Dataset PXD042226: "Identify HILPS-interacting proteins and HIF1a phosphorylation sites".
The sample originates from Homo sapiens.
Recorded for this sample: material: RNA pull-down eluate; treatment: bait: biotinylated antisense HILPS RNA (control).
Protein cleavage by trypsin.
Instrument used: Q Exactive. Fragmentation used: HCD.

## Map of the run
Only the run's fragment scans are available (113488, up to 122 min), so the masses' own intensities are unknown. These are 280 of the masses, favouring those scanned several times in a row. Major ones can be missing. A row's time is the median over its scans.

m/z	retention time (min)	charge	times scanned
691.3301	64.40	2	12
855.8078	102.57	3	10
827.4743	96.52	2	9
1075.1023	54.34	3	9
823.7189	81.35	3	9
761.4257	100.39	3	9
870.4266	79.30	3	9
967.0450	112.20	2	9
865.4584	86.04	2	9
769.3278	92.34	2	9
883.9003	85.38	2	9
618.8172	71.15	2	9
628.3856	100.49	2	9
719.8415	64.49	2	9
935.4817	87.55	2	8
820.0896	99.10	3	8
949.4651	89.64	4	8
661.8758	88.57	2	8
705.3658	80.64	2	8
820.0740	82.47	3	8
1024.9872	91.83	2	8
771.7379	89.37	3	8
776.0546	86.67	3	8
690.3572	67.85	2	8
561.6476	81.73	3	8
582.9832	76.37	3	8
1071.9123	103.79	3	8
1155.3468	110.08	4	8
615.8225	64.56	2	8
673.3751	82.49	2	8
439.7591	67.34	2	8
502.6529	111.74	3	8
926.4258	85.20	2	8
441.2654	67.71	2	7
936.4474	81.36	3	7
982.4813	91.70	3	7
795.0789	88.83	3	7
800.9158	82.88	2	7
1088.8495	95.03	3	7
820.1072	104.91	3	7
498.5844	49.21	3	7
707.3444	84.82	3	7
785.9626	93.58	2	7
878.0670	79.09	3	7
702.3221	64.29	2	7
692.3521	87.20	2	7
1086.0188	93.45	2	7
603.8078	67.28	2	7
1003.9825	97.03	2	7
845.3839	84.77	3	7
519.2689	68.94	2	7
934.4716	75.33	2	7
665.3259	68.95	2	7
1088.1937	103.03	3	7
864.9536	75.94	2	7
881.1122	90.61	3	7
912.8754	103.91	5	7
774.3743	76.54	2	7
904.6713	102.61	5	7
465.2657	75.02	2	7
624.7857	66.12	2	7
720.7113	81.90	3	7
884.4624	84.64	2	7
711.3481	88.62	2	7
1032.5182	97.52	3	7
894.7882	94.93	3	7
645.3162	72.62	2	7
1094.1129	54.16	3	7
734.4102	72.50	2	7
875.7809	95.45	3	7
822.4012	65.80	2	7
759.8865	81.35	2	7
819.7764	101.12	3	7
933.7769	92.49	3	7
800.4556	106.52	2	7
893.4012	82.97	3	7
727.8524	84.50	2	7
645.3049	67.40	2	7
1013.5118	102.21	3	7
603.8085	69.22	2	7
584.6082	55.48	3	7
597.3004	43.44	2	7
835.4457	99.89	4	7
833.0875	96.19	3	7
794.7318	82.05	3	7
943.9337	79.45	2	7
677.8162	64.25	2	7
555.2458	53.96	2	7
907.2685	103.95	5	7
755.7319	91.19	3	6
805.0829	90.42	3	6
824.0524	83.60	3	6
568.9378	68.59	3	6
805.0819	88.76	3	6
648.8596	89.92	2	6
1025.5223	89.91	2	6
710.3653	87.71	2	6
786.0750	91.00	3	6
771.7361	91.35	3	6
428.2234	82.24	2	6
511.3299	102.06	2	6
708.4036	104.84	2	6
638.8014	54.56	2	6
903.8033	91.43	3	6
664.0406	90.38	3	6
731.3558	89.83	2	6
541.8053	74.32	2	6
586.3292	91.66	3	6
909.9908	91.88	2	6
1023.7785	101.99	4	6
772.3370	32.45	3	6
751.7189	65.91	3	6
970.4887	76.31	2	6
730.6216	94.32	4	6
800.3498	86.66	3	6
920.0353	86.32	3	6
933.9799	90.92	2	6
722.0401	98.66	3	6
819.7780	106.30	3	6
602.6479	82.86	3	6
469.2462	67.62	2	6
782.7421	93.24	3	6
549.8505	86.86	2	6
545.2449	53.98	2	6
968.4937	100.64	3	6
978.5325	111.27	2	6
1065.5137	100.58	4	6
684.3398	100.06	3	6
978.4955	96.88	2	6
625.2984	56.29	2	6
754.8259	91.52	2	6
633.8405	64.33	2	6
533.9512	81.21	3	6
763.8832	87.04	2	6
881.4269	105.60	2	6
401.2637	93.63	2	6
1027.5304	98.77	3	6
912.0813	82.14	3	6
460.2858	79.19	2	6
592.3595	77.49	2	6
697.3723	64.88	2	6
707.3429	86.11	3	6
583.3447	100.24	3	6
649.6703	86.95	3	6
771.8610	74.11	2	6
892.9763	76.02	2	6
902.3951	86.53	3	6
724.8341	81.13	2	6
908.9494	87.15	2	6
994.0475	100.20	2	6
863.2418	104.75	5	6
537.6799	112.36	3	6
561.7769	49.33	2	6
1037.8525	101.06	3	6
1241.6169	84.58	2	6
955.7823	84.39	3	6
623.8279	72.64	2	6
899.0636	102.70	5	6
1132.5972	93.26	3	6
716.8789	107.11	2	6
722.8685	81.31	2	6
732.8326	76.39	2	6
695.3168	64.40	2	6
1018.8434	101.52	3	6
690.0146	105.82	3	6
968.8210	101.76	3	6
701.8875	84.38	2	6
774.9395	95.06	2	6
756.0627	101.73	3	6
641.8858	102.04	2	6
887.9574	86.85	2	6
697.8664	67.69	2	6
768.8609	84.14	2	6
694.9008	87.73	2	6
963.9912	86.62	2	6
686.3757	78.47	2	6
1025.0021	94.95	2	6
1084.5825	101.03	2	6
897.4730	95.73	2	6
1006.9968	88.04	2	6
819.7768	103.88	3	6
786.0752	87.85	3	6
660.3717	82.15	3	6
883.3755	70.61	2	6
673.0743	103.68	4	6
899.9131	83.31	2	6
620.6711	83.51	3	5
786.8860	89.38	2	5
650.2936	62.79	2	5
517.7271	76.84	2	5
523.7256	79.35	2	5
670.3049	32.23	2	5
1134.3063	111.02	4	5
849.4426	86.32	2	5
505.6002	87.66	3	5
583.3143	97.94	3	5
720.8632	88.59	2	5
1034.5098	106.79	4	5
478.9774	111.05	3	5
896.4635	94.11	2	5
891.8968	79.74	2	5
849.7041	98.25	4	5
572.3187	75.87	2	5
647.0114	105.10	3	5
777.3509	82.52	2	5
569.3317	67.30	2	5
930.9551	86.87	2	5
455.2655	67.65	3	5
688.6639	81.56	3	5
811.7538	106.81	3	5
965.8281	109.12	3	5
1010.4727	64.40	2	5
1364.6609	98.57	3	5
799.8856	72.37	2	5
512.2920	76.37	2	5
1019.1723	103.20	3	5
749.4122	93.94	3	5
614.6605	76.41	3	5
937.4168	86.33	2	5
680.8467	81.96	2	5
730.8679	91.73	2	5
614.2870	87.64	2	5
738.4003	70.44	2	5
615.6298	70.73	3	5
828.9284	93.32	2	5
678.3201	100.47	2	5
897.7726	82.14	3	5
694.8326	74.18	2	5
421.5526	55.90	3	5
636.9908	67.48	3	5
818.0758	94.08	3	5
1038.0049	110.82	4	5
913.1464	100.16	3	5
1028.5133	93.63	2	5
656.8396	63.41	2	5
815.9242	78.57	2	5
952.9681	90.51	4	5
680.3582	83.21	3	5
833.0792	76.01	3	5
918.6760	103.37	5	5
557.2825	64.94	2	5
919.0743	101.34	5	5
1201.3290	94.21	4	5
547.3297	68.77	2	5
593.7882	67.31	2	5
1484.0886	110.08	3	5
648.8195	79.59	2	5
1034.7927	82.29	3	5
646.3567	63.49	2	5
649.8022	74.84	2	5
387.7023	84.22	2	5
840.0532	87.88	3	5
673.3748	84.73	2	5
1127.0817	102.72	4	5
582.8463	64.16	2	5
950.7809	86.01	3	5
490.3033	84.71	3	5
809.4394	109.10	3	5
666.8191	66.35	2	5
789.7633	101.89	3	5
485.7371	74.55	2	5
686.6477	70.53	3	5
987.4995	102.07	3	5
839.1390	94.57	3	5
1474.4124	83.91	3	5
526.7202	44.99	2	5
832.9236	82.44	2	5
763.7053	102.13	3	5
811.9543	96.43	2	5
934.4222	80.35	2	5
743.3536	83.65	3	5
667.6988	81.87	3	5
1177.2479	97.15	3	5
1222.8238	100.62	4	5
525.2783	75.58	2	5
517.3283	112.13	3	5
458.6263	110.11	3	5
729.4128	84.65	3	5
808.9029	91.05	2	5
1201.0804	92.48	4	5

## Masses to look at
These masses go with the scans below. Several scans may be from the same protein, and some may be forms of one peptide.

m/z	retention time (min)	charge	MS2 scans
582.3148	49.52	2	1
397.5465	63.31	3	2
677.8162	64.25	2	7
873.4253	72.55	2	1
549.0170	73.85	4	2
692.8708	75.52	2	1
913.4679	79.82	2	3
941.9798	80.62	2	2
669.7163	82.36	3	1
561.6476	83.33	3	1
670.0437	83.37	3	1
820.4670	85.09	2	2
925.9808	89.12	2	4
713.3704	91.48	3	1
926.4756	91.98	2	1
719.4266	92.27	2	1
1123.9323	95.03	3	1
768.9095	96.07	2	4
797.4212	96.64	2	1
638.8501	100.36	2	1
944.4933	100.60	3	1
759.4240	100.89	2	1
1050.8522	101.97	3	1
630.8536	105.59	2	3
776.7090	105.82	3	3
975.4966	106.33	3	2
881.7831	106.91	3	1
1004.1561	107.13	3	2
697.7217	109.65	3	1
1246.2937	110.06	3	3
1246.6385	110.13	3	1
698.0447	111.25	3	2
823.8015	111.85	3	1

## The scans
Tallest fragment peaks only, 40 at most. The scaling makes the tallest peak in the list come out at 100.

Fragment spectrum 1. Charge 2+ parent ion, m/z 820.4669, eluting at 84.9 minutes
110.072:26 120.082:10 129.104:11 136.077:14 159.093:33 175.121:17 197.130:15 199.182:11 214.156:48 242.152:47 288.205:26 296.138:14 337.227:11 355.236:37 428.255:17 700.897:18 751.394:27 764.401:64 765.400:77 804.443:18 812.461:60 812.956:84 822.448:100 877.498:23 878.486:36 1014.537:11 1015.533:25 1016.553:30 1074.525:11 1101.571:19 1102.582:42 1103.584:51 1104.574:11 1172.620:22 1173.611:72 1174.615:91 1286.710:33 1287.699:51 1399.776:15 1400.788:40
Peaks accounted for: {"175.121": "y1", "288.205": "y2", "764.401": "y6", "877.498": "y7", "1014.537": "y8", "1101.571": "y9", "1172.620": "y10", "242.152": "b2", "355.236": "b3", "337.227": "b3-H2O", "214.156": "a2", "296.138": "internal ASH", "110.072": "H immonium", "136.077": "Y immonium"}
Proposed peptide: QILIASHLPSYELR
Estimated confidence: 99%
Could also be: none close
From: Acetyl-CoA carboxylase 2 (ACACB, O00763)

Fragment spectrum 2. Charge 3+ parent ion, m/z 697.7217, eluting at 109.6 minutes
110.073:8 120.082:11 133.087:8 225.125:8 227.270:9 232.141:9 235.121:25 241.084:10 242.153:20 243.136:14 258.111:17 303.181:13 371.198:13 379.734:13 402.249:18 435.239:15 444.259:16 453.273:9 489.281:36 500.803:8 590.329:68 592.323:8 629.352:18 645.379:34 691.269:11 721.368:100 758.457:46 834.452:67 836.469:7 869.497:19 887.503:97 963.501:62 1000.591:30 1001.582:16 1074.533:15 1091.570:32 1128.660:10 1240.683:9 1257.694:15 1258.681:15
Peaks accounted for: {"232.141": "y2", "303.181": "y3", "402.249": "y4", "489.281": "y5", "590.329": "y6", "721.368": "y7", "834.452": "y8", "963.501": "y9", "1091.570": "y10", "235.121": "b2", "435.239": "b4", "645.379": "b6", "758.457": "b7", "379.734": "b7++", "887.503": "b8", "444.259": "b8++", "1000.591": "b9", "500.803": "b9++", "1128.660": "b10", "1257.694": "b11", "629.352": "b11++", "1074.533": "y10-NH3", "869.497": "b8-H2O", "1240.683": "b11-NH3", "225.125": "internal LE-H2O", "242.153": "internal LQ", "243.136": "internal LE", "258.111": "internal QE", "371.198": "internal ELQ", "453.273": "internal PLLE", "110.073": "H immonium"}
Proposed peptide: HPSLPLLELQEIMTSVAGR
Estimated confidence: 90%
Could also be: none close
From: Acetyl-CoA carboxylase 2 (ACACB, O00763)

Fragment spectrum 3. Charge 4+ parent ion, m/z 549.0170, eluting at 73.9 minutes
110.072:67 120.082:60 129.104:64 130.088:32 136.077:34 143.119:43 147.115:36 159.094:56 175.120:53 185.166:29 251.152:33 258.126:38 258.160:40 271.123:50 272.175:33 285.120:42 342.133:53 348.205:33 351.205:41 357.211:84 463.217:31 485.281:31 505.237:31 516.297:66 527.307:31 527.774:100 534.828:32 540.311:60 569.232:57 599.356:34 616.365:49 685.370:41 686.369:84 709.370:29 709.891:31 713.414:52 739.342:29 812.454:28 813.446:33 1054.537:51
Peaks accounted for: {"147.115": "y1", "351.205": "y3", "616.365": "y5", "713.414": "y6", "357.211": "y6++", "1054.537": "y9", "527.774": "y9++", "569.232": "b4", "285.120": "b4++", "739.342": "b6", "463.217": "b7++", "129.104": "y1-H2O", "130.088": "y1-NH3", "505.237": "b4-CH4SO", "258.126": "internal AW", "342.133": "internal DPE", "110.072": "H immonium", "120.082": "F immonium", "159.094": "W immonium"}
Proposed peptide: HM(+15.99)FHVAWVDPEDPHKGFK
Estimated confidence: 90%
Could also be: none close
From: Acetyl-CoA carboxylase 2 (ACACB, O00763)

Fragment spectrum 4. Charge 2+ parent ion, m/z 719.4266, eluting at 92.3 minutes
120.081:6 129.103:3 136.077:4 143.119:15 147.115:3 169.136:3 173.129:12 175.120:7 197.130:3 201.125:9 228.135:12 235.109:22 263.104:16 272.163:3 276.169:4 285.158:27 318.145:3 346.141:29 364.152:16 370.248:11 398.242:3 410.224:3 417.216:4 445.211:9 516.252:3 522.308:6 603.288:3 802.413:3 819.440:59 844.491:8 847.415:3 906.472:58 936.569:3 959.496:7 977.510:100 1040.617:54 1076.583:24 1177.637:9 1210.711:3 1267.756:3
Peaks accounted for: {"175.120": "y1", "276.169": "y2", "844.491": "y8", "1040.617": "y10", "1210.711": "y12", "228.135": "b2", "285.158": "b3", "398.242": "b4", "143.119": "a1", "370.248": "a4"}
Proposed peptide: (+57.02)-LGGIPVGVIAVETR
Estimated confidence: 70%
Could also be: none close
From: Acetyl-CoA carboxylase 2 (ACACB, O00763), if the peptide is right

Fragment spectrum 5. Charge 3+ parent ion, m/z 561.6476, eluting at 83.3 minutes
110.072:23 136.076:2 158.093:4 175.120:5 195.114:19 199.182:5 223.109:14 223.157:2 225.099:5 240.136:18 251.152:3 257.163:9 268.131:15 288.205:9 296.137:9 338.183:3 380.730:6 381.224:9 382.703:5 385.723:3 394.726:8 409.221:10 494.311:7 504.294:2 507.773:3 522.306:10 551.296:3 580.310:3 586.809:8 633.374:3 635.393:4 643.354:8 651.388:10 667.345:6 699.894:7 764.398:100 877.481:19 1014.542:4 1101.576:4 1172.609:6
Compared with scan 1, the neutral mass is about 43.00 Da heavier. Recurring here: scan 1's y1, y2, y6, y7, y8, y9 and y10.
Peaks accounted for: {"175.120": "y1", "288.205": "y2", "580.310": "y4", "667.345": "y5", "764.398": "y6", "382.703": "y6++", "877.481": "y7", "1014.542": "y8", "507.773": "y8++", "1101.576": "y9", "551.296": "y9++", "1172.609": "y10", "586.809": "y10++", "643.354": "y11++", "699.894": "y12++", "158.093": "y1-NH3", "268.131": "b2-NH3", "651.388": "b6-H2O", "394.726": "b7-H2O++", "257.163": "a2", "223.157": "internal HL-CO", "225.099": "internal SH", "251.152": "internal HL", "296.137": "internal ASH", "338.183": "internal SHL", "409.221": "internal IASH", "110.072": "H immonium", "136.076": "Y immonium"}
Proposed peptide: (+43.01)-QILIASHLPSYELR
Estimated confidence: 80%
Could also be: none close
From: Acetyl-CoA carboxylase 2 (ACACB, O00763), if the peptide is right

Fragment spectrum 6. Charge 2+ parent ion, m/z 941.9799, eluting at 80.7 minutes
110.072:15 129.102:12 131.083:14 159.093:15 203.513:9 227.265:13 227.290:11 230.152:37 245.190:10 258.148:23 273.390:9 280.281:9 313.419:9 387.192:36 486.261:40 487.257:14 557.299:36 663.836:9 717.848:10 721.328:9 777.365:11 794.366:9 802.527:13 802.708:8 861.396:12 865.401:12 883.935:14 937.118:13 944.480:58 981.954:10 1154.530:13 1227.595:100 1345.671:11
Peaks accounted for: {"944.480": "y9", "1227.595": "y12", "663.836": "y13++", "258.148": "b2", "387.192": "b3", "486.261": "b4", "557.299": "b5", "129.102": "y1-H2O", "131.083": "a1", "230.152": "a2"}
Proposed peptide: (+57.02)-TVEVAVPADPANLDSEAK
Estimated confidence: 40%
Could also be: none close
From: Acetyl-CoA carboxylase 2 (ACACB, O00763), if the peptide is right

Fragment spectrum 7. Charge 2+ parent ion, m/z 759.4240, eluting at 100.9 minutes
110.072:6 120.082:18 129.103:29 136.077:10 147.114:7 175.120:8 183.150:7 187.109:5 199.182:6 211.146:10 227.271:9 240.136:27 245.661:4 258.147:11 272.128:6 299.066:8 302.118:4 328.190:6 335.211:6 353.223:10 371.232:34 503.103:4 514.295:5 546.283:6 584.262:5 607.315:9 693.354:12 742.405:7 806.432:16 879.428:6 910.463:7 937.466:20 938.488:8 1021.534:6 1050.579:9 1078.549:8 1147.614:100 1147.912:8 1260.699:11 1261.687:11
Peaks accounted for: {"175.120": "y1", "546.283": "y4", "693.354": "y5", "806.432": "y6", "937.466": "y7", "1147.614": "y9", "1260.699": "y10", "258.147": "b2", "371.232": "b3", "240.136": "b2-H2O", "353.223": "b3-H2O", "183.150": "internal LP-CO", "211.146": "internal LP", "120.082": "F immonium"}
Proposed peptide: EKLPLMIFANWR
Estimated confidence: 99%
Could also be: none close
From: Acetyl-CoA carboxylase 2 (ACACB, O00763)

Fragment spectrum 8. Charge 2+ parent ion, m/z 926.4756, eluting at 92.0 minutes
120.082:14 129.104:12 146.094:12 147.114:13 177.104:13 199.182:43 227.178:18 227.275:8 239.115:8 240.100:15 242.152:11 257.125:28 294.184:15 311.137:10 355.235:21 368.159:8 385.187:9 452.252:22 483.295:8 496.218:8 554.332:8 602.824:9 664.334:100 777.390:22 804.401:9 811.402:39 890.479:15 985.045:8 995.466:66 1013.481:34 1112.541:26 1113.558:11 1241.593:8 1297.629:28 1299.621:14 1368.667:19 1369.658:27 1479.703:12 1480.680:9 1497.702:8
Peaks accounted for: {"147.114": "y1", "1013.481": "y8", "1112.541": "y9", "1241.593": "y10", "1369.658": "y12", "1497.702": "y13", "227.178": "b2", "355.235": "b3", "483.295": "b4", "554.332": "b5", "129.104": "y1-H2O", "995.466": "y8-H2O", "1479.703": "y13-H2O", "1480.680": "y13-NH3", "199.182": "a2", "242.152": "internal IQ", "257.125": "internal QQ", "385.187": "internal QQAG", "120.082": "F immonium"}
Proposed peptide: IIQQAGQ(+0.98)VWFPDSAYK
Estimated confidence: 70%
Could also be: IIQQAGQVWFPDSAYK at M+1 (prob. 30%)
Deamidation and a 13C precursor both add about 1 Da.
From: Acetyl-CoA carboxylase 2 (ACACB, O00763)

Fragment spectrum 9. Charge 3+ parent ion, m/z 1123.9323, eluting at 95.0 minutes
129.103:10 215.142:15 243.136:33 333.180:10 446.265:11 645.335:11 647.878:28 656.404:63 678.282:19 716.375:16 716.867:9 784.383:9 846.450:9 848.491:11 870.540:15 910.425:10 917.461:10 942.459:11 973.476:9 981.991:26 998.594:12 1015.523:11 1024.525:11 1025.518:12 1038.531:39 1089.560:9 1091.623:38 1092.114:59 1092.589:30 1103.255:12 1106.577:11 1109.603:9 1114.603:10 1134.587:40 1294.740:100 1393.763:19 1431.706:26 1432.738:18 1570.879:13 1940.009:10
Peaks accounted for: {"333.180": "y3", "446.265": "y4", "656.404": "y6", "870.540": "y8", "998.594": "y9", "1294.740": "y12", "647.878": "y12++", "243.136": "b2", "1134.587": "b10", "1431.706": "b13", "716.375": "b13++", "917.461": "b17++", "981.991": "b18++", "1038.531": "b19++", "129.103": "y1-H2O", "1109.603": "y21-H2O++", "973.476": "b18-NH3++", "215.142": "a2"}
Proposed peptide: LELDDPSKVHPAEPFTGELPAQQTLPILGEK
Estimated confidence: 90%
Could also be: none close
From: Acetyl-CoA carboxylase 2 (ACACB, O00763)

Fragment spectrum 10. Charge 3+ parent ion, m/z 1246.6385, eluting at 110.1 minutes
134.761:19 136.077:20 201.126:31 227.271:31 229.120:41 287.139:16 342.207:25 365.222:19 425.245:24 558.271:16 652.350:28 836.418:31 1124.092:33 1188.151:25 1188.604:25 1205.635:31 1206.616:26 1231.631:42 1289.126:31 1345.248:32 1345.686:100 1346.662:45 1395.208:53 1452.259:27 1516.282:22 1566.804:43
Peaks accounted for: {"365.222": "y3", "652.350": "y6", "1206.616": "y12", "1124.092": "y21++", "1231.631": "y23++", "1289.126": "y24++", "1345.686": "y25++", "1395.208": "y26++", "1516.282": "y28++", "1566.804": "y29++", "229.120": "b2", "342.207": "b3", "836.418": "b7", "1188.604": "y12-H2O", "425.245": "b4-H2O", "201.126": "a2", "136.077": "Y immonium"}
Proposed peptide: DILTYTELVLDSQGQLVEMNRLPGGN(+0.98)EVGMVAFK
Estimated confidence: 30%
Could also be: DILTYTELVLDSQGQLVEMN(+0.98)RLPGGNEVGMVAFK (prob. 30%); DILTYTELVLDSQGQ(+0.98)LVEMNRLPGGNEVGMVAFK (prob. 20%)
Localization is not certain.
From: Acetyl-CoA carboxylase 2 (ACACB, O00763), if the peptide is right

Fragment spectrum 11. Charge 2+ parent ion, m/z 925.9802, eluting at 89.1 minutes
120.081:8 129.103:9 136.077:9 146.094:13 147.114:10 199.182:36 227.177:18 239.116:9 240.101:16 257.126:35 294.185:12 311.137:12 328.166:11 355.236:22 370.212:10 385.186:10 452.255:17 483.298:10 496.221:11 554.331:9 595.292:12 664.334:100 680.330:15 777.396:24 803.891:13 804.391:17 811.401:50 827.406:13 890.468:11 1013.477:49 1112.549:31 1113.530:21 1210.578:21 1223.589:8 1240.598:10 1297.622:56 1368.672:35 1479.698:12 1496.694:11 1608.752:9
Peaks accounted for: {"147.114": "y1", "680.330": "y6", "827.406": "y7", "1013.477": "y8", "1112.549": "y9", "1240.598": "y10", "1297.622": "y11", "1368.672": "y12", "1496.694": "y13", "227.177": "b2", "355.236": "b3", "483.298": "b4", "554.331": "b5", "129.103": "y1-H2O", "1223.589": "y10-NH3", "1479.698": "y13-NH3", "803.891": "y14-H2O++", "804.391": "y14-NH3++", "199.182": "a2", "257.126": "internal QQ", "328.166": "internal QQA", "370.212": "internal IQQ", "385.186": "internal QQAG", "120.081": "F immonium", "136.077": "Y immonium"}
Proposed peptide: IIQQAGQVWFPDSAYK
Estimated confidence: 99%
Could also be: none close
From: Acetyl-CoA carboxylase 2 (ACACB, O00763)

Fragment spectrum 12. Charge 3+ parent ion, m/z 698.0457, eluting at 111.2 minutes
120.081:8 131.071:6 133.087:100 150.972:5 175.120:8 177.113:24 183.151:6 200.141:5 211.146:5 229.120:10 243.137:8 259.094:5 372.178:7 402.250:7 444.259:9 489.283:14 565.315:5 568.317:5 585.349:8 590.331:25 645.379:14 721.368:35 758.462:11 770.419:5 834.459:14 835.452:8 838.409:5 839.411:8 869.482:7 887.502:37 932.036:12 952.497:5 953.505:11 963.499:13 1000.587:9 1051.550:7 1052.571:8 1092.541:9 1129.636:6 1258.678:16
Relative to scan 2, this peptide measures about 0.97 Da heavier. Recurring here: that scan's b8++, b9, y4, y5, y6, y7, y8 and y9. Shifted by that mass: that scan's b10 to 1129.636, b11 to 1258.678, y10 to 1092.541.
Peaks accounted for: {"175.120": "y1", "402.250": "y4", "489.283": "y5", "590.331": "y6", "721.368": "y7", "834.459": "y8", "963.499": "y9", "1092.541": "y10", "645.379": "b6", "758.462": "b7", "887.502": "b8", "444.259": "b8++", "1000.587": "b9", "1129.636": "b10", "565.315": "b10++", "1258.678": "b11", "869.482": "b8-H2O", "183.151": "internal LP-CO", "211.146": "internal LP", "243.137": "internal LE", "259.094": "internal Q(+0.98)E", "372.178": "internal ELQ(+0.98)"}
Proposed peptide: HPSLPLLELQ(+0.98)EIMTSVAGR
Estimated confidence: 99%
Could also be: none close
From: Acetyl-CoA carboxylase 2 (ACACB, O00763)

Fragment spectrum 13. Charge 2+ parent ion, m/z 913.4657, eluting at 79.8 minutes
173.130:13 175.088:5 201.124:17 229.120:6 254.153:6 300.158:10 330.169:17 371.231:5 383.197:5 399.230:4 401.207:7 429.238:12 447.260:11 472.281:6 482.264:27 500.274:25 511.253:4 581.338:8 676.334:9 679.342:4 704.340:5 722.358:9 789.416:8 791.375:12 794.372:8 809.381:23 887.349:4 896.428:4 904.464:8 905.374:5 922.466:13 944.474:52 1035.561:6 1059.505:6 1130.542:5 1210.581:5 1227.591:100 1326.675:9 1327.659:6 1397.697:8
Peaks accounted for: {"944.474": "y9", "1059.505": "y10", "1130.542": "y11", "1227.591": "y12", "1326.675": "y13", "1397.697": "y14", "201.124": "b2", "330.169": "b3", "429.238": "b4", "500.274": "b5", "1210.581": "y12-NH3", "482.264": "b5-H2O", "581.338": "b6-H2O", "173.130": "a2", "472.281": "a5", "904.464": "precursor-H2O++", "229.120": "internal VE", "300.158": "internal EVA", "383.197": "internal VPAD", "399.230": "internal VEVA", "511.253": "internal PANLD"}
Proposed peptide: TVEVAVPADPANLDSEAK
Estimated confidence: 90%
Could also be: none close
From: Acetyl-CoA carboxylase 2 (ACACB, O00763)

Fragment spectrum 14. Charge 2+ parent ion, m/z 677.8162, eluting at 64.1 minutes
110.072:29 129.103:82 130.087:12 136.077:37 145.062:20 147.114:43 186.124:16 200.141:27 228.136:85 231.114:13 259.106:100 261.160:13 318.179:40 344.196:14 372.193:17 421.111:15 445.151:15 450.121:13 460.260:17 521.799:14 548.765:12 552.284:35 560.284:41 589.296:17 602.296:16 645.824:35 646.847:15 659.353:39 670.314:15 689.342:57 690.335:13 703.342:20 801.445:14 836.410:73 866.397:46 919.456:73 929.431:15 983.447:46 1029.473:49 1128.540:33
Peaks accounted for: {"147.114": "y1", "261.160": "y2", "318.179": "y3", "552.284": "y5", "689.342": "y6", "836.410": "y7", "983.447": "y8", "548.765": "y9++", "145.062": "b2", "259.106": "b3", "372.193": "b4", "129.103": "y1-H2O", "130.087": "y1-NH3", "919.456": "y8-CH4SO", "602.296": "b6-CH4SO", "231.114": "a3", "344.196": "a4", "645.824": "precursor-CH4SO++", "110.072": "H immonium"}
Proposed peptide: SGNIM(+15.99)FHSFGNK
Estimated confidence: 99%
Could also be: none close
From: Acetyl-CoA carboxylase 2 (ACACB, O00763)

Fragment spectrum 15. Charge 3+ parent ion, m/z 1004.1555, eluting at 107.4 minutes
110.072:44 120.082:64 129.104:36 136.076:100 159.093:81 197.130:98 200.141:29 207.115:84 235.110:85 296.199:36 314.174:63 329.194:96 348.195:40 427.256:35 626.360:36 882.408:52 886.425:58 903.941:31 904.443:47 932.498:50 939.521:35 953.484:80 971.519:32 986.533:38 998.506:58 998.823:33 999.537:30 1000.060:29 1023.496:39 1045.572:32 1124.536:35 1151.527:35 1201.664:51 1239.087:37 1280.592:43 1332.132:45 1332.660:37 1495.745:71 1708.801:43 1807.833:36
Peaks accounted for: {"329.194": "y3", "886.425": "y8", "1023.496": "y9", "1151.527": "y10", "1280.592": "y11", "903.941": "y15++", "953.484": "y16++", "1239.087": "y21++", "1332.132": "y22++", "235.110": "b2", "348.195": "b3", "207.115": "a2", "110.072": "H immonium", "136.076": "Y immonium", "159.093": "W immonium", "904.443": "y15++ isotope"}
Proposed peptide: AYLWDN(+0.98)NQVVVQWLEQHWQAGDGPR
Estimated confidence: 30%
Could also be: AYLWDNN(+0.98)QVVVQWLEQHWQAGDGPR (prob. 25%); AYLWDNNQ(+0.98)VVVQWLEQHWQAGDGPR (prob. 20%); AYLWDNNQVVVQ(+0.98)WLEQHWQAGDGPR (prob. 5%)
Localization is not certain.
From: Acetyl-CoA carboxylase 2 (ACACB, O00763)

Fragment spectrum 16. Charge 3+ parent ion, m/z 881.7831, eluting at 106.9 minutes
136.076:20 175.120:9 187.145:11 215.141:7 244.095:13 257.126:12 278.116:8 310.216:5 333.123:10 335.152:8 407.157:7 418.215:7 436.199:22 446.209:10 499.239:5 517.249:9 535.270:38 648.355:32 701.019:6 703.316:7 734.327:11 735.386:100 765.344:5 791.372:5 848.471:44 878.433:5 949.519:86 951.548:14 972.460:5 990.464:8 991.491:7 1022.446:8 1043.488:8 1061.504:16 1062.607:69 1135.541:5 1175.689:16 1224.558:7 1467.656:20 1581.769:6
Peaks accounted for: {"175.120": "y1", "335.152": "y2", "436.199": "y3", "535.270": "y4", "648.355": "y5", "735.386": "y6", "848.471": "y7", "949.519": "y8", "1062.607": "y9", "1175.689": "y10", "333.123": "b4", "446.209": "b5", "517.249": "b6", "703.316": "b8", "990.464": "b11", "1061.504": "b12", "1224.558": "b13", "1467.656": "b15", "499.239": "b6-H2O", "972.460": "b11-H2O", "1043.488": "b12-H2O", "418.215": "a5", "187.145": "internal IT-CO", "215.141": "internal IT", "244.095": "internal NE", "278.116": "internal YN", "407.157": "internal YNE", "136.076": "Y immonium"}
Proposed peptide: GSGMIAGESSLAYNEIITISLVTC(+57.02)R at M+1
Estimated confidence: 90%
Could also be: none close
From: Acetyl-CoA carboxylase 1 (ACACA, Q13085)

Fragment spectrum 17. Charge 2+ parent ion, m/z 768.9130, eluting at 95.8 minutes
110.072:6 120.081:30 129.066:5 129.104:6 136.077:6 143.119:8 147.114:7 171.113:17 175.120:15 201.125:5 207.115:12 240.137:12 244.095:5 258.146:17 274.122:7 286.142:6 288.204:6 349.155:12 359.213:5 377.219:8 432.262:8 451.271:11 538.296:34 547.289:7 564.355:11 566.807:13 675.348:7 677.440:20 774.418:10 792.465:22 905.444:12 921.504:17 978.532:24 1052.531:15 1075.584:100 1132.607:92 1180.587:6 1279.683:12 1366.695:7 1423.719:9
Peaks accounted for: {"175.120": "y1", "288.204": "y2", "451.271": "y3", "564.355": "y4", "677.440": "y5", "792.465": "y6", "921.504": "y7", "978.532": "y8", "1075.584": "y9", "538.296": "y9++", "1132.607": "y10", "566.807": "y10++", "1279.683": "y11", "1366.695": "y12", "1423.719": "y13", "171.113": "b2", "258.146": "b3", "675.348": "y12-NH3++", "240.137": "b3-H2O", "143.119": "a2", "349.155": "internal GSFG", "120.081": "F immonium", "136.077": "Y immonium"}
Proposed peptide: IGSFGPGEDLLYLR
Estimated confidence: 99%
Could also be: none close
From: Acetyl-CoA carboxylase 2 (ACACB, O00763)

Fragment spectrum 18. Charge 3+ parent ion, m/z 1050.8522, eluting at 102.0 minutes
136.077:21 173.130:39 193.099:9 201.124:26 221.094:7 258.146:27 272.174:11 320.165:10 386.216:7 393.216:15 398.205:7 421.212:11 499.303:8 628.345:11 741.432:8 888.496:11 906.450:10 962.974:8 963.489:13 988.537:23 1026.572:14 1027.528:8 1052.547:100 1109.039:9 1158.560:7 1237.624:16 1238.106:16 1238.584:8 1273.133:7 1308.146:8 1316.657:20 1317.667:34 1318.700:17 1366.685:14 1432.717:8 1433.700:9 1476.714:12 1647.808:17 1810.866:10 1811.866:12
Peaks accounted for: none made
Proposed peptide: unidentified

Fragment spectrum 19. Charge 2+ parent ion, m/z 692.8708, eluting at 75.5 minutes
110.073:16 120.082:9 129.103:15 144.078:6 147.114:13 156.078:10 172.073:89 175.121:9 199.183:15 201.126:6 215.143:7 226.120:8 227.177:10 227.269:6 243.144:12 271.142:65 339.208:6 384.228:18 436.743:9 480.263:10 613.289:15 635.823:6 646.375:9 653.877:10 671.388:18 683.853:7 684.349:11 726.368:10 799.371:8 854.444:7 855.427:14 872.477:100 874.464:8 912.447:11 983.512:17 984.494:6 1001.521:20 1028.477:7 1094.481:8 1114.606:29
Peaks accounted for: {"147.114": "y1", "646.375": "y6", "872.477": "y8", "436.743": "y8++", "1001.521": "y9", "1114.606": "y10", "172.073": "b2", "271.142": "b3", "384.228": "b4", "129.103": "y1-H2O", "983.512": "y9-H2O", "984.494": "y9-NH3", "144.078": "a2", "243.144": "a3", "201.126": "internal TV", "613.289": "internal PEGTVE"}
Proposed peptide: (+57.02)-GGVLEPEGTVEIK
Estimated confidence: 75%
Could also be: none close
From: Acetyl-CoA carboxylase 2 (ACACB, O00763), if the peptide is right

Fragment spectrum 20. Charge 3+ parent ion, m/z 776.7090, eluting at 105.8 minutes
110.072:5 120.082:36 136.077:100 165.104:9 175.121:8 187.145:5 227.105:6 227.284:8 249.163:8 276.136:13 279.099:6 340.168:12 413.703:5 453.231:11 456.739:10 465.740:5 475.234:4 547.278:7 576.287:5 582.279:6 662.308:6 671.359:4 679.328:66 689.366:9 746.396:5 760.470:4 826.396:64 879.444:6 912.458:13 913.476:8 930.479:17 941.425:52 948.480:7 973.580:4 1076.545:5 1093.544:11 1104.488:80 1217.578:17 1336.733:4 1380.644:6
Peaks accounted for: {"175.121": "y1", "453.231": "y3", "582.279": "y4", "679.328": "y5", "340.168": "y5++", "826.396": "y6", "413.703": "y6++", "941.425": "y7", "1104.488": "y8", "1217.578": "y9", "1380.644": "y10", "276.136": "b2", "475.234": "b4", "576.287": "b5", "689.366": "b6", "746.396": "b7", "948.480": "b9", "662.308": "y5-NH3", "671.359": "b6-H2O", "930.479": "b9-H2O", "1093.544": "b10-H2O", "227.105": "internal PE", "279.099": "internal YD", "120.082": "F immonium", "136.077": "Y immonium"}
Proposed peptide: FQAQTLGTTYIYDFPEMFR
Estimated confidence: 99%
Could also be: none close
From: Acetyl-CoA carboxylase 2 (ACACB, O00763)

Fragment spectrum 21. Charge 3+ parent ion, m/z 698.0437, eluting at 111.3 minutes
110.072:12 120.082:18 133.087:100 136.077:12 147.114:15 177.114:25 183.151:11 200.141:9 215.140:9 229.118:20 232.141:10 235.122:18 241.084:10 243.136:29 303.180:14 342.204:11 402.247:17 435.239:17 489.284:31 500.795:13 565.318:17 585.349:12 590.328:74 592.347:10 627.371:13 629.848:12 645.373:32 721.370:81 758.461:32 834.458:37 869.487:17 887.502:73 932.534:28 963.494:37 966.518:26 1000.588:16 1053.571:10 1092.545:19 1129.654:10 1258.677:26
The same precursor as scan 12 and at about the same time. Shared peaks include scan 12's b11, y4, y5, y6, y7, y8, y9 and y10.
Peaks accounted for: {"232.141": "y2", "303.180": "y3", "402.247": "y4", "489.284": "y5", "590.328": "y6", "721.370": "y7", "834.458": "y8", "963.494": "y9", "1092.545": "y10", "235.122": "b2", "435.239": "b4", "645.373": "b6", "758.461": "b7", "887.502": "b8", "1000.588": "b9", "500.795": "b9++", "565.318": "b10++", "1258.677": "b11", "629.848": "b11++", "627.371": "b6-H2O", "869.487": "b8-H2O", "215.140": "internal LE-CO", "243.136": "internal LE", "110.072": "H immonium"}
Proposed peptide: HPSLPLLELQ(+0.98)EIMTSVAGR
Estimated confidence: 99%
Could also be: none close
From: Acetyl-CoA carboxylase 2 (ACACB, O00763)

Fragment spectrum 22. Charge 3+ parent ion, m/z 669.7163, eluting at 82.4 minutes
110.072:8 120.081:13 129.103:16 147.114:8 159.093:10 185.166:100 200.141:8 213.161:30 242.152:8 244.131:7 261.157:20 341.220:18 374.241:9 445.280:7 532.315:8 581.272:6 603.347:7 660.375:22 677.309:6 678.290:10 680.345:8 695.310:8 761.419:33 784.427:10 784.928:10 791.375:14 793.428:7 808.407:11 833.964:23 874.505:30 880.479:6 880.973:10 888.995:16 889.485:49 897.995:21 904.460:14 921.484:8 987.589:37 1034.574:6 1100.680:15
Peaks accounted for: {"147.114": "y1", "261.157": "y2", "374.241": "y3", "445.280": "y4", "532.315": "y5", "603.347": "y6", "660.375": "y7", "761.419": "y8", "874.505": "y9", "987.589": "y10", "1100.680": "y11", "784.427": "y15++", "833.964": "y16++", "897.995": "y17++", "213.161": "b2", "341.220": "b3", "129.103": "y1-H2O", "244.131": "y2-NH3", "888.995": "y17-H2O++", "889.485": "y17-NH3++", "185.166": "a2", "242.152": "internal IQ", "110.072": "H immonium", "784.928": "y15++ isotope"}
Proposed peptide: VIQVENSHIILTGASALNK
Estimated confidence: 99%
Could also be: none close
From: Acetyl-CoA carboxylase 2 (ACACB, O00763)

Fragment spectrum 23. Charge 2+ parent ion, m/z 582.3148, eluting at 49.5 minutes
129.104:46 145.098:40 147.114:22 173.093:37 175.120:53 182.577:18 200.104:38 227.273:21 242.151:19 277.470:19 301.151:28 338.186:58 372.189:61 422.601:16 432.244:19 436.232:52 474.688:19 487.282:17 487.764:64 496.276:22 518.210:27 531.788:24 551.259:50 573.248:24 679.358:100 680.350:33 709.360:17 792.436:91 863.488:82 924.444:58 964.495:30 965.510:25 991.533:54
Peaks accounted for: {"175.120": "y1", "436.232": "y3", "551.259": "y4", "792.436": "y6", "863.488": "y7", "432.244": "y7++", "991.533": "y8", "496.276": "y8++", "531.788": "y9++", "173.093": "b2", "301.151": "b3", "372.189": "b4", "338.186": "y5-H2O++", "487.764": "y8-NH3++", "145.098": "a2", "200.104": "internal AQ"}
Proposed peptide: TAQAVK(+14.02)DFNR
Estimated confidence: 35%
Could also be: none close
From: Acetyl-CoA carboxylase 2 (ACACB, O00763), if the peptide is right

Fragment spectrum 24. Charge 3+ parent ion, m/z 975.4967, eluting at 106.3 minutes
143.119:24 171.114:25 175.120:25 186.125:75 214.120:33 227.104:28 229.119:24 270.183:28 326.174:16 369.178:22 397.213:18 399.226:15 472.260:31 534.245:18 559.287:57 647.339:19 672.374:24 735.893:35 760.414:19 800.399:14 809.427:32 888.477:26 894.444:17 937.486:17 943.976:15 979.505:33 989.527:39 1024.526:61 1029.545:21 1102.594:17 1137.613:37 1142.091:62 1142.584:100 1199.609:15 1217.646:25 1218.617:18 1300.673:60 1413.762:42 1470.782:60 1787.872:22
Peaks accounted for: {"175.120": "y1", "472.260": "y4", "559.287": "y5", "672.374": "y6", "809.427": "y7", "937.486": "y8", "1024.526": "y9", "1137.613": "y10", "1300.673": "y11", "1413.762": "y12", "894.444": "y15++", "943.976": "y16++", "979.505": "y17++", "1142.091": "y20++", "171.114": "b2", "270.183": "b3", "399.226": "b4", "1787.872": "b16", "1218.617": "b22-NH3++", "143.119": "a2", "227.104": "internal PE", "229.119": "internal VE", "326.174": "internal PEV", "397.213": "internal PEVA", "1142.584": "y20++ isotope"}
Proposed peptide: GLVEENPEVAVDC(+57.02)VIYLSQHISPAER
Estimated confidence: 99%
Could also be: none close
From: Acetyl-CoA carboxylase 2 (ACACB, O00763)

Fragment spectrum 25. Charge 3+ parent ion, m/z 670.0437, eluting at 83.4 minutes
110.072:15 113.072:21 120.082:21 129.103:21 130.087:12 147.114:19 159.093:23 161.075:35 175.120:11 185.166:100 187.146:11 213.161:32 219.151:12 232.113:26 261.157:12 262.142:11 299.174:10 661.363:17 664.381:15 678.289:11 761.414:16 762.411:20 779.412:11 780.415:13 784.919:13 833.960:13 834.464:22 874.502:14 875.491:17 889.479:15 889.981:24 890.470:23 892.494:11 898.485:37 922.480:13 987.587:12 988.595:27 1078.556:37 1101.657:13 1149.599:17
Against scan 22, the neutral mass is about 0.98 Da heavier. The peaks in common include that scan's b2 and y1. Moved by the same mass: scan 22's y2 to 262.142, y7 to 661.363, y8 to 762.411, y9 to 875.491, y11 to 1101.657.
Peaks accounted for: {"147.114": "y1", "262.142": "y2", "661.363": "y7", "762.411": "y8", "875.491": "y9", "1101.657": "y11", "784.919": "y15++", "834.464": "y16++", "898.485": "y17++", "213.161": "b2", "129.103": "y1-H2O", "130.087": "y1-NH3", "889.479": "y17-H2O++", "889.981": "y17-NH3++", "185.166": "a2", "664.381": "precursor-NH3+++", "110.072": "H immonium"}
Proposed peptide: VIQVENSHIILTGASALN(+0.98)K
Estimated confidence: 95%
Could also be: none close
From: Acetyl-CoA carboxylase 2 (ACACB, O00763)

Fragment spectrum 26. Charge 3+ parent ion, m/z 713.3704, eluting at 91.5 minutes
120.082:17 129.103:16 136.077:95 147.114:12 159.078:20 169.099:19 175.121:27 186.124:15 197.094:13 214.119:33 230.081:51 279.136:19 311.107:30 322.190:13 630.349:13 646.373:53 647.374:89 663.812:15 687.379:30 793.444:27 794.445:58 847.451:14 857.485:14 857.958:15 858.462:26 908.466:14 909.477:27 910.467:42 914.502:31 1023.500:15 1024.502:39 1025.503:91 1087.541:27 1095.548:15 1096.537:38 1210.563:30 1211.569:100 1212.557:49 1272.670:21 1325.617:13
Peaks accounted for: {"175.121": "y1", "630.349": "y5", "687.379": "y6", "857.485": "y8", "1087.541": "y10", "1272.670": "y12", "857.958": "y16++", "914.502": "y17++", "311.107": "b2", "136.077": "Y immonium", "858.462": "y16++ isotope"}
Proposed peptide: YM(+15.99)ITDIIGKDDGLGVENLR
Estimated confidence: 90%
Could also be: none close
From: Acetyl-CoA carboxylase 2 (ACACB, O00763)

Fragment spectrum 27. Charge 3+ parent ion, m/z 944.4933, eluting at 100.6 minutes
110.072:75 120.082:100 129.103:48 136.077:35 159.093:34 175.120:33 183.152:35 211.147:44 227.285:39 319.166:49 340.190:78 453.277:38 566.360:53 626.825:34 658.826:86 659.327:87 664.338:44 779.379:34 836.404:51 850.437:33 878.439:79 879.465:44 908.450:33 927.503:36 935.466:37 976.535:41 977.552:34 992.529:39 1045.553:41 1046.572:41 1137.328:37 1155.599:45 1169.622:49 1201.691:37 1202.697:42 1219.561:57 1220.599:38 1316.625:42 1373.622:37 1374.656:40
Peaks accounted for: {"319.166": "y3", "836.404": "y7", "1374.656": "y13", "211.147": "b2", "340.190": "b3", "453.277": "b4", "566.360": "b5", "129.103": "y1-H2O", "183.152": "a2", "120.082": "F immonium", "159.093": "W immonium"}
Proposed peptide: LPELLC(+57.02)KNGVAFLGPPSEAM(+15.99)WALGDK at M+2
Estimated confidence: 60%
Could also be: LPELLC(+57.02)KNGVAFLGPPSEAMW(+15.99)ALGDK at M+2 (prob. 20%); LPELLC(+57.02)KN(+0.98)GVAFLGPPSEAM(+15.99)WALGDK at M+1 (prob. 5%)
From: Acetyl-CoA carboxylase 2 (ACACB, O00763)

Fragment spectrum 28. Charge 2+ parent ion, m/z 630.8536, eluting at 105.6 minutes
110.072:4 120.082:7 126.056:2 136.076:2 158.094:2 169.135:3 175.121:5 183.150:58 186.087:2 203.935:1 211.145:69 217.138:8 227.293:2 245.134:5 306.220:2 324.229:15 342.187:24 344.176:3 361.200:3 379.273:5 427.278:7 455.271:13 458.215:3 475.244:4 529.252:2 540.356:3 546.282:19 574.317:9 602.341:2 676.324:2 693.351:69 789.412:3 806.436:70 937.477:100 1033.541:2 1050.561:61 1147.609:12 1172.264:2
Relative to scan 7, this peptide measures about 257.14 Da lighter. The peaks in common include that scan's y1, y4, y5, y6, y7 and y9.
Peaks accounted for: {"175.121": "y1", "361.200": "y2", "475.244": "y3", "546.282": "y4", "693.351": "y5", "806.436": "y6", "937.477": "y7", "1050.561": "y8", "1147.609": "y9", "574.317": "y9++", "211.145": "b2", "324.229": "b3", "455.271": "b4", "158.094": "y1-NH3", "344.176": "y2-NH3", "458.215": "y3-NH3", "529.252": "y4-NH3", "676.324": "y5-NH3", "789.412": "y6-NH3", "1033.541": "y8-NH3", "306.220": "b3-H2O", "183.150": "a2", "427.278": "a4", "186.087": "internal AN", "217.138": "internal LM-CO", "245.134": "internal LM", "342.187": "internal PLM", "602.341": "internal PLMIF", "120.082": "F immonium"}
Proposed peptide: LPLMIFANWR
Estimated confidence: 99%
Could also be: none close
From: Acetyl-CoA carboxylase 2 (ACACB, O00763)

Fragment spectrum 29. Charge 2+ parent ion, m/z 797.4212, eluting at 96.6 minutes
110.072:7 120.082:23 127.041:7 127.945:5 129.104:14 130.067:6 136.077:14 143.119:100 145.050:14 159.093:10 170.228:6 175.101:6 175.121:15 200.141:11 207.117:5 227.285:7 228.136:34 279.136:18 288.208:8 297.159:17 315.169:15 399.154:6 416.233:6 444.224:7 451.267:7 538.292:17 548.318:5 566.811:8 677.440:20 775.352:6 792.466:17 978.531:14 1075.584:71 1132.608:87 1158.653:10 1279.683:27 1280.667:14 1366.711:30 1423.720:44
Peaks accounted for: none made
Proposed peptide: unassigned

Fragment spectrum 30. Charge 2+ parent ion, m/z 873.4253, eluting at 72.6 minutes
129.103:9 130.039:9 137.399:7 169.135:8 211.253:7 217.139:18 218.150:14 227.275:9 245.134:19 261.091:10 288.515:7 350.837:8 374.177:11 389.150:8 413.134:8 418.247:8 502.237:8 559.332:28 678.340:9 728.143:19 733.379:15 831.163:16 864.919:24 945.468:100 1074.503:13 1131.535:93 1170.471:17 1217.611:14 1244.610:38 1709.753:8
Peaks accounted for: {"418.247": "y3", "733.379": "y6", "945.468": "y8", "1074.503": "y9", "1131.535": "y10", "1244.610": "y11", "245.134": "b2", "374.177": "b3", "502.237": "b4", "678.340": "y12-NH3++", "217.139": "a2", "864.919": "precursor-NH3++", "261.091": "internal ME", "389.150": "internal MEQ"}
Proposed peptide: LMEQLGEPDLSDKDR
Estimated confidence: 99%
Could also be: none close
From: Acetyl-CoA carboxylase 2 (ACACB, O00763)

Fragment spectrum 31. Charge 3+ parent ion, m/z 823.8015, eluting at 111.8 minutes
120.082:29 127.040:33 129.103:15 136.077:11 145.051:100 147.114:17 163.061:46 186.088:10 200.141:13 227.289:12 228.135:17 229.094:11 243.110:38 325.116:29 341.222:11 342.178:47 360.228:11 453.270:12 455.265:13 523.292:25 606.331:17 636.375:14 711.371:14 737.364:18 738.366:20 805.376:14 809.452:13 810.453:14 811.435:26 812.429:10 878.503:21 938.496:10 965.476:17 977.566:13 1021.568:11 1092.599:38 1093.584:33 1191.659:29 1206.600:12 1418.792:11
Peaks accounted for: {"147.114": "y1", "360.228": "y4", "523.292": "y5", "636.375": "y6", "878.503": "y8", "977.566": "y9", "1092.599": "y10", "1191.659": "y11", "1418.792": "y13", "243.110": "b2", "342.178": "b3", "455.265": "b4", "938.496": "b9", "129.103": "y1-H2O", "606.331": "b6-NH3", "341.222": "internal QVL", "136.077": "Y immonium"}
Proposed peptide: (+57.02)-GQVLPADSLLNLVDVELIYGGVK
Estimated confidence: 70%
Could also be: none close
From: Acetyl-CoA carboxylase 2 (ACACB, O00763), if the peptide is right

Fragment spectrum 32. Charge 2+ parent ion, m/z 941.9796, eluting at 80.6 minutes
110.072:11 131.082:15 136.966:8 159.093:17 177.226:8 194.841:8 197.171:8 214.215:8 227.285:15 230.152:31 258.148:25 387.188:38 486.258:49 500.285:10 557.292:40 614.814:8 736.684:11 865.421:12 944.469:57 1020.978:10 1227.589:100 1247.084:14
Peaks accounted for: {"944.469": "y9", "1227.589": "y12", "258.148": "b2", "387.188": "b3", "486.258": "b4", "557.292": "b5", "131.082": "a1", "230.152": "a2"}
Proposed peptide: (+57.02)-TVEVAVPADPANLDSEAK
Estimated confidence: 40%
Could also be: none close
From: Acetyl-CoA carboxylase 2 (ACACB, O00763), if the peptide is right

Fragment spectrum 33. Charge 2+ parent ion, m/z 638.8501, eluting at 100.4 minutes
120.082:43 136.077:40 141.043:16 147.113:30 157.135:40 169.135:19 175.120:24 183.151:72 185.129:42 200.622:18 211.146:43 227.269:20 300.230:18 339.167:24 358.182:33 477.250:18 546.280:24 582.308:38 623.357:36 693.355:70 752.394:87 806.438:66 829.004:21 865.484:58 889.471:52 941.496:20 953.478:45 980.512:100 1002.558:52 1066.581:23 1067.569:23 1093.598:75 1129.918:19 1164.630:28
Relative to scan 28, this peptide measures about 15.99 Da heavier. Shared peaks include that scan's b2, y1, y4, y5 and y6. Shifted by that mass, divided by the ion's charge: that scan's y7 to 953.478, y9++ to 582.308.
Peaks accounted for: {"175.120": "y1", "546.280": "y4", "693.355": "y5", "806.438": "y6", "953.478": "y7", "582.308": "y9++", "211.146": "b2", "889.471": "y7-CH4SO", "1002.558": "y8-CH4SO", "183.151": "a2", "358.182": "internal PLM(+15.99)", "120.082": "F immonium"}
Proposed peptide: LPLM(+15.99)IFANWR
Estimated confidence: 99%
Could also be: none close
From: Acetyl-CoA carboxylase 2 (ACACB, O00763)
Probable co-eluting peptide: LALDIEIATYR [z=2] - b2 185.129, y5 623.357, y6 752.394, y7 865.484, y8 980.512, y9 1093.598, y10 1164.630

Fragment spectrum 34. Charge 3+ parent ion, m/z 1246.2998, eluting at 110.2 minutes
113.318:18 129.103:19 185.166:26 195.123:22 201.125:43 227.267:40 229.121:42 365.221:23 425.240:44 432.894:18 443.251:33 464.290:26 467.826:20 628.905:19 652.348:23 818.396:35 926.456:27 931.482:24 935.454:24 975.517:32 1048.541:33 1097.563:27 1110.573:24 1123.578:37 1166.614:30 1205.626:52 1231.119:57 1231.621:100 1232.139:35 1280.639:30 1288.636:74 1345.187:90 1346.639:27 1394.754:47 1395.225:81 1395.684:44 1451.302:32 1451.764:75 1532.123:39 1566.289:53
Peaks accounted for: {"365.221": "y3", "464.290": "y4", "652.348": "y6", "1123.578": "y21++", "1231.119": "y23++", "1288.636": "y24++", "1345.187": "y25++", "1566.289": "y29++", "229.121": "b2", "443.251": "b4", "1048.541": "b9", "129.103": "y1-H2O", "425.240": "b4-H2O", "818.396": "b7-H2O", "931.482": "b8-H2O", "201.125": "a2", "1231.621": "y23++ isotope"}
Proposed peptide: DILTYTELVLDSQGQLVEMNRLPGGNEVGMVAFK
Estimated confidence: 90%
Could also be: none close
From: Acetyl-CoA carboxylase 2 (ACACB, O00763)

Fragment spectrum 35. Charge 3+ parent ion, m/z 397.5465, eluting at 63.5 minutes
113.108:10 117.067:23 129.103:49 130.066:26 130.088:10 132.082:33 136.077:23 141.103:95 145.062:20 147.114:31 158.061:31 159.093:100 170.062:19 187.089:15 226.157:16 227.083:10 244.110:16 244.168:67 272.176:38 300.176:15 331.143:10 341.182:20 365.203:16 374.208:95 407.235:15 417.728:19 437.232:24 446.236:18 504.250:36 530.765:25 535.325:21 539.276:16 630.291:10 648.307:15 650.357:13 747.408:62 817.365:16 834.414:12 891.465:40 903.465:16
Peaks accounted for: {"147.114": "y1", "244.168": "y2", "407.235": "y3", "535.325": "y4", "650.357": "y5", "747.408": "y6", "374.208": "y6++", "417.728": "y7++", "891.465": "y8", "446.236": "y8++", "539.276": "y9++", "300.176": "b2", "129.103": "y1-H2O", "130.088": "y1-NH3", "226.157": "y2-H2O", "365.203": "y6-H2O++", "437.232": "y8-H2O++", "530.765": "y9-NH3++", "272.176": "a2", "117.067": "internal GS-CO", "145.062": "internal GS", "244.110": "internal WG", "331.143": "internal WGS", "341.182": "internal PDK", "504.250": "internal PDKY", "136.077": "Y immonium", "159.093": "W immonium"}
Proposed peptide: LWGSPDKYPK
Estimated confidence: 99%
Could also be: none close
From: Acetyl-CoA carboxylase 2 (ACACB, O00763)

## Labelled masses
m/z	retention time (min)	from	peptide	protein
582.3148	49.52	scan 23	TAQAVK(+14.02)DFNR (only a guess)	ACACB, if the peptide is right
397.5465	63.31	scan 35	LWGSPDKYPK	ACACB
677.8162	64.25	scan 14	SGNIM(+15.99)FHSFGNK	ACACB
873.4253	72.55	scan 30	LMEQLGEPDLSDKDR	ACACB
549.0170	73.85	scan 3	HM(+15.99)FHVAWVDPEDPHKGFK	ACACB
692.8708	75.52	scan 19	(+57.02)-GGVLEPEGTVEIK (uncertain)	ACACB, if the peptide is right
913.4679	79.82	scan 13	TVEVAVPADPANLDSEAK	ACACB
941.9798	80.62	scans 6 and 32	(+57.02)-TVEVAVPADPANLDSEAK (only a guess)	ACACB, if the peptide is right
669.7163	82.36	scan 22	VIQVENSHIILTGASALNK	ACACB
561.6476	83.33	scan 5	(+43.01)-QILIASHLPSYELR (uncertain)	ACACB, if the peptide is right
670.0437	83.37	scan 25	VIQVENSHIILTGASALN(+0.98)K	ACACB
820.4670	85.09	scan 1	QILIASHLPSYELR	ACACB
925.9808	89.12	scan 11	IIQQAGQVWFPDSAYK	ACACB
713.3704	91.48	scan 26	YM(+15.99)ITDIIGKDDGLGVENLR	ACACB
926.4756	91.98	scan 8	IIQQAGQ(+0.98)VWFPDSAYK (uncertain)	ACACB
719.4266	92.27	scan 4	(+57.02)-LGGIPVGVIAVETR (uncertain)	ACACB, if the peptide is right
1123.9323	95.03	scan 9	LELDDPSKVHPAEPFTGELPAQQTLPILGEK	ACACB
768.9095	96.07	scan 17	IGSFGPGEDLLYLR	ACACB
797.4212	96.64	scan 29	no label	-
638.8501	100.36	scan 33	LPLM(+15.99)IFANWR	ACACB
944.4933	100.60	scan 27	LPELLC(+57.02)KNGVAFLGPPSEAM(+15.99)WALGDK at M+2 (modification uncertain)	ACACB
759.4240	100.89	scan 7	EKLPLMIFANWR	ACACB
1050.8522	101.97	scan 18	no label	-
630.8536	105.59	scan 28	LPLMIFANWR	ACACB
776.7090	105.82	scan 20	FQAQTLGTTYIYDFPEMFR	ACACB
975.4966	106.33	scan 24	GLVEENPEVAVDC(+57.02)VIYLSQHISPAER	ACACB
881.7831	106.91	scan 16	GSGMIAGESSLAYNEIITISLVTC(+57.02)R at M+1	ACACA
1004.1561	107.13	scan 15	AYLWDN(+0.98)NQVVVQWLEQHWQAGDGPR (site uncertain)	ACACB
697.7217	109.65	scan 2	HPSLPLLELQEIMTSVAGR	ACACB
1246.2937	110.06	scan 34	DILTYTELVLDSQGQLVEMNRLPGGNEVGMVAFK	ACACB
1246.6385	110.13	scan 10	DILTYTELVLDSQGQLVEMNRLPGGN(+0.98)EVGMVAFK (only a guess)	ACACB, if the peptide is right
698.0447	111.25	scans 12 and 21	HPSLPLLELQ(+0.98)EIMTSVAGR	ACACB
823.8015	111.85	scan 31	(+57.02)-GQVLPADSLLNLVDVELIYGGVK (uncertain)	ACACB, if the peptide is right

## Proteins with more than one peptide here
- Scans 1, 2, 3, 7, 8, 9, 11, 12, 13, 14, 15, 17, 20, 21, 22, 24, 25, 26, 27, 28, 30, 33, 34 and 35: 19 peptides of Acetyl-CoA carboxylase 2 (ACACB, O00763). These scans cover residues 360-385, 961-991, 1034-1052, 1226-1239, 1672-1683, 1707-1725, 1731-1774, 1799-1812, 1843-1860, 1891-1909, 1949-1967, 2103-2136, 2147-2158, 2258-2272, 2372-2396 and 2417-2442 of its 2458 residues. Scans 4, 5, 6, 10, 19, 23, 31 and 32 may belong here too.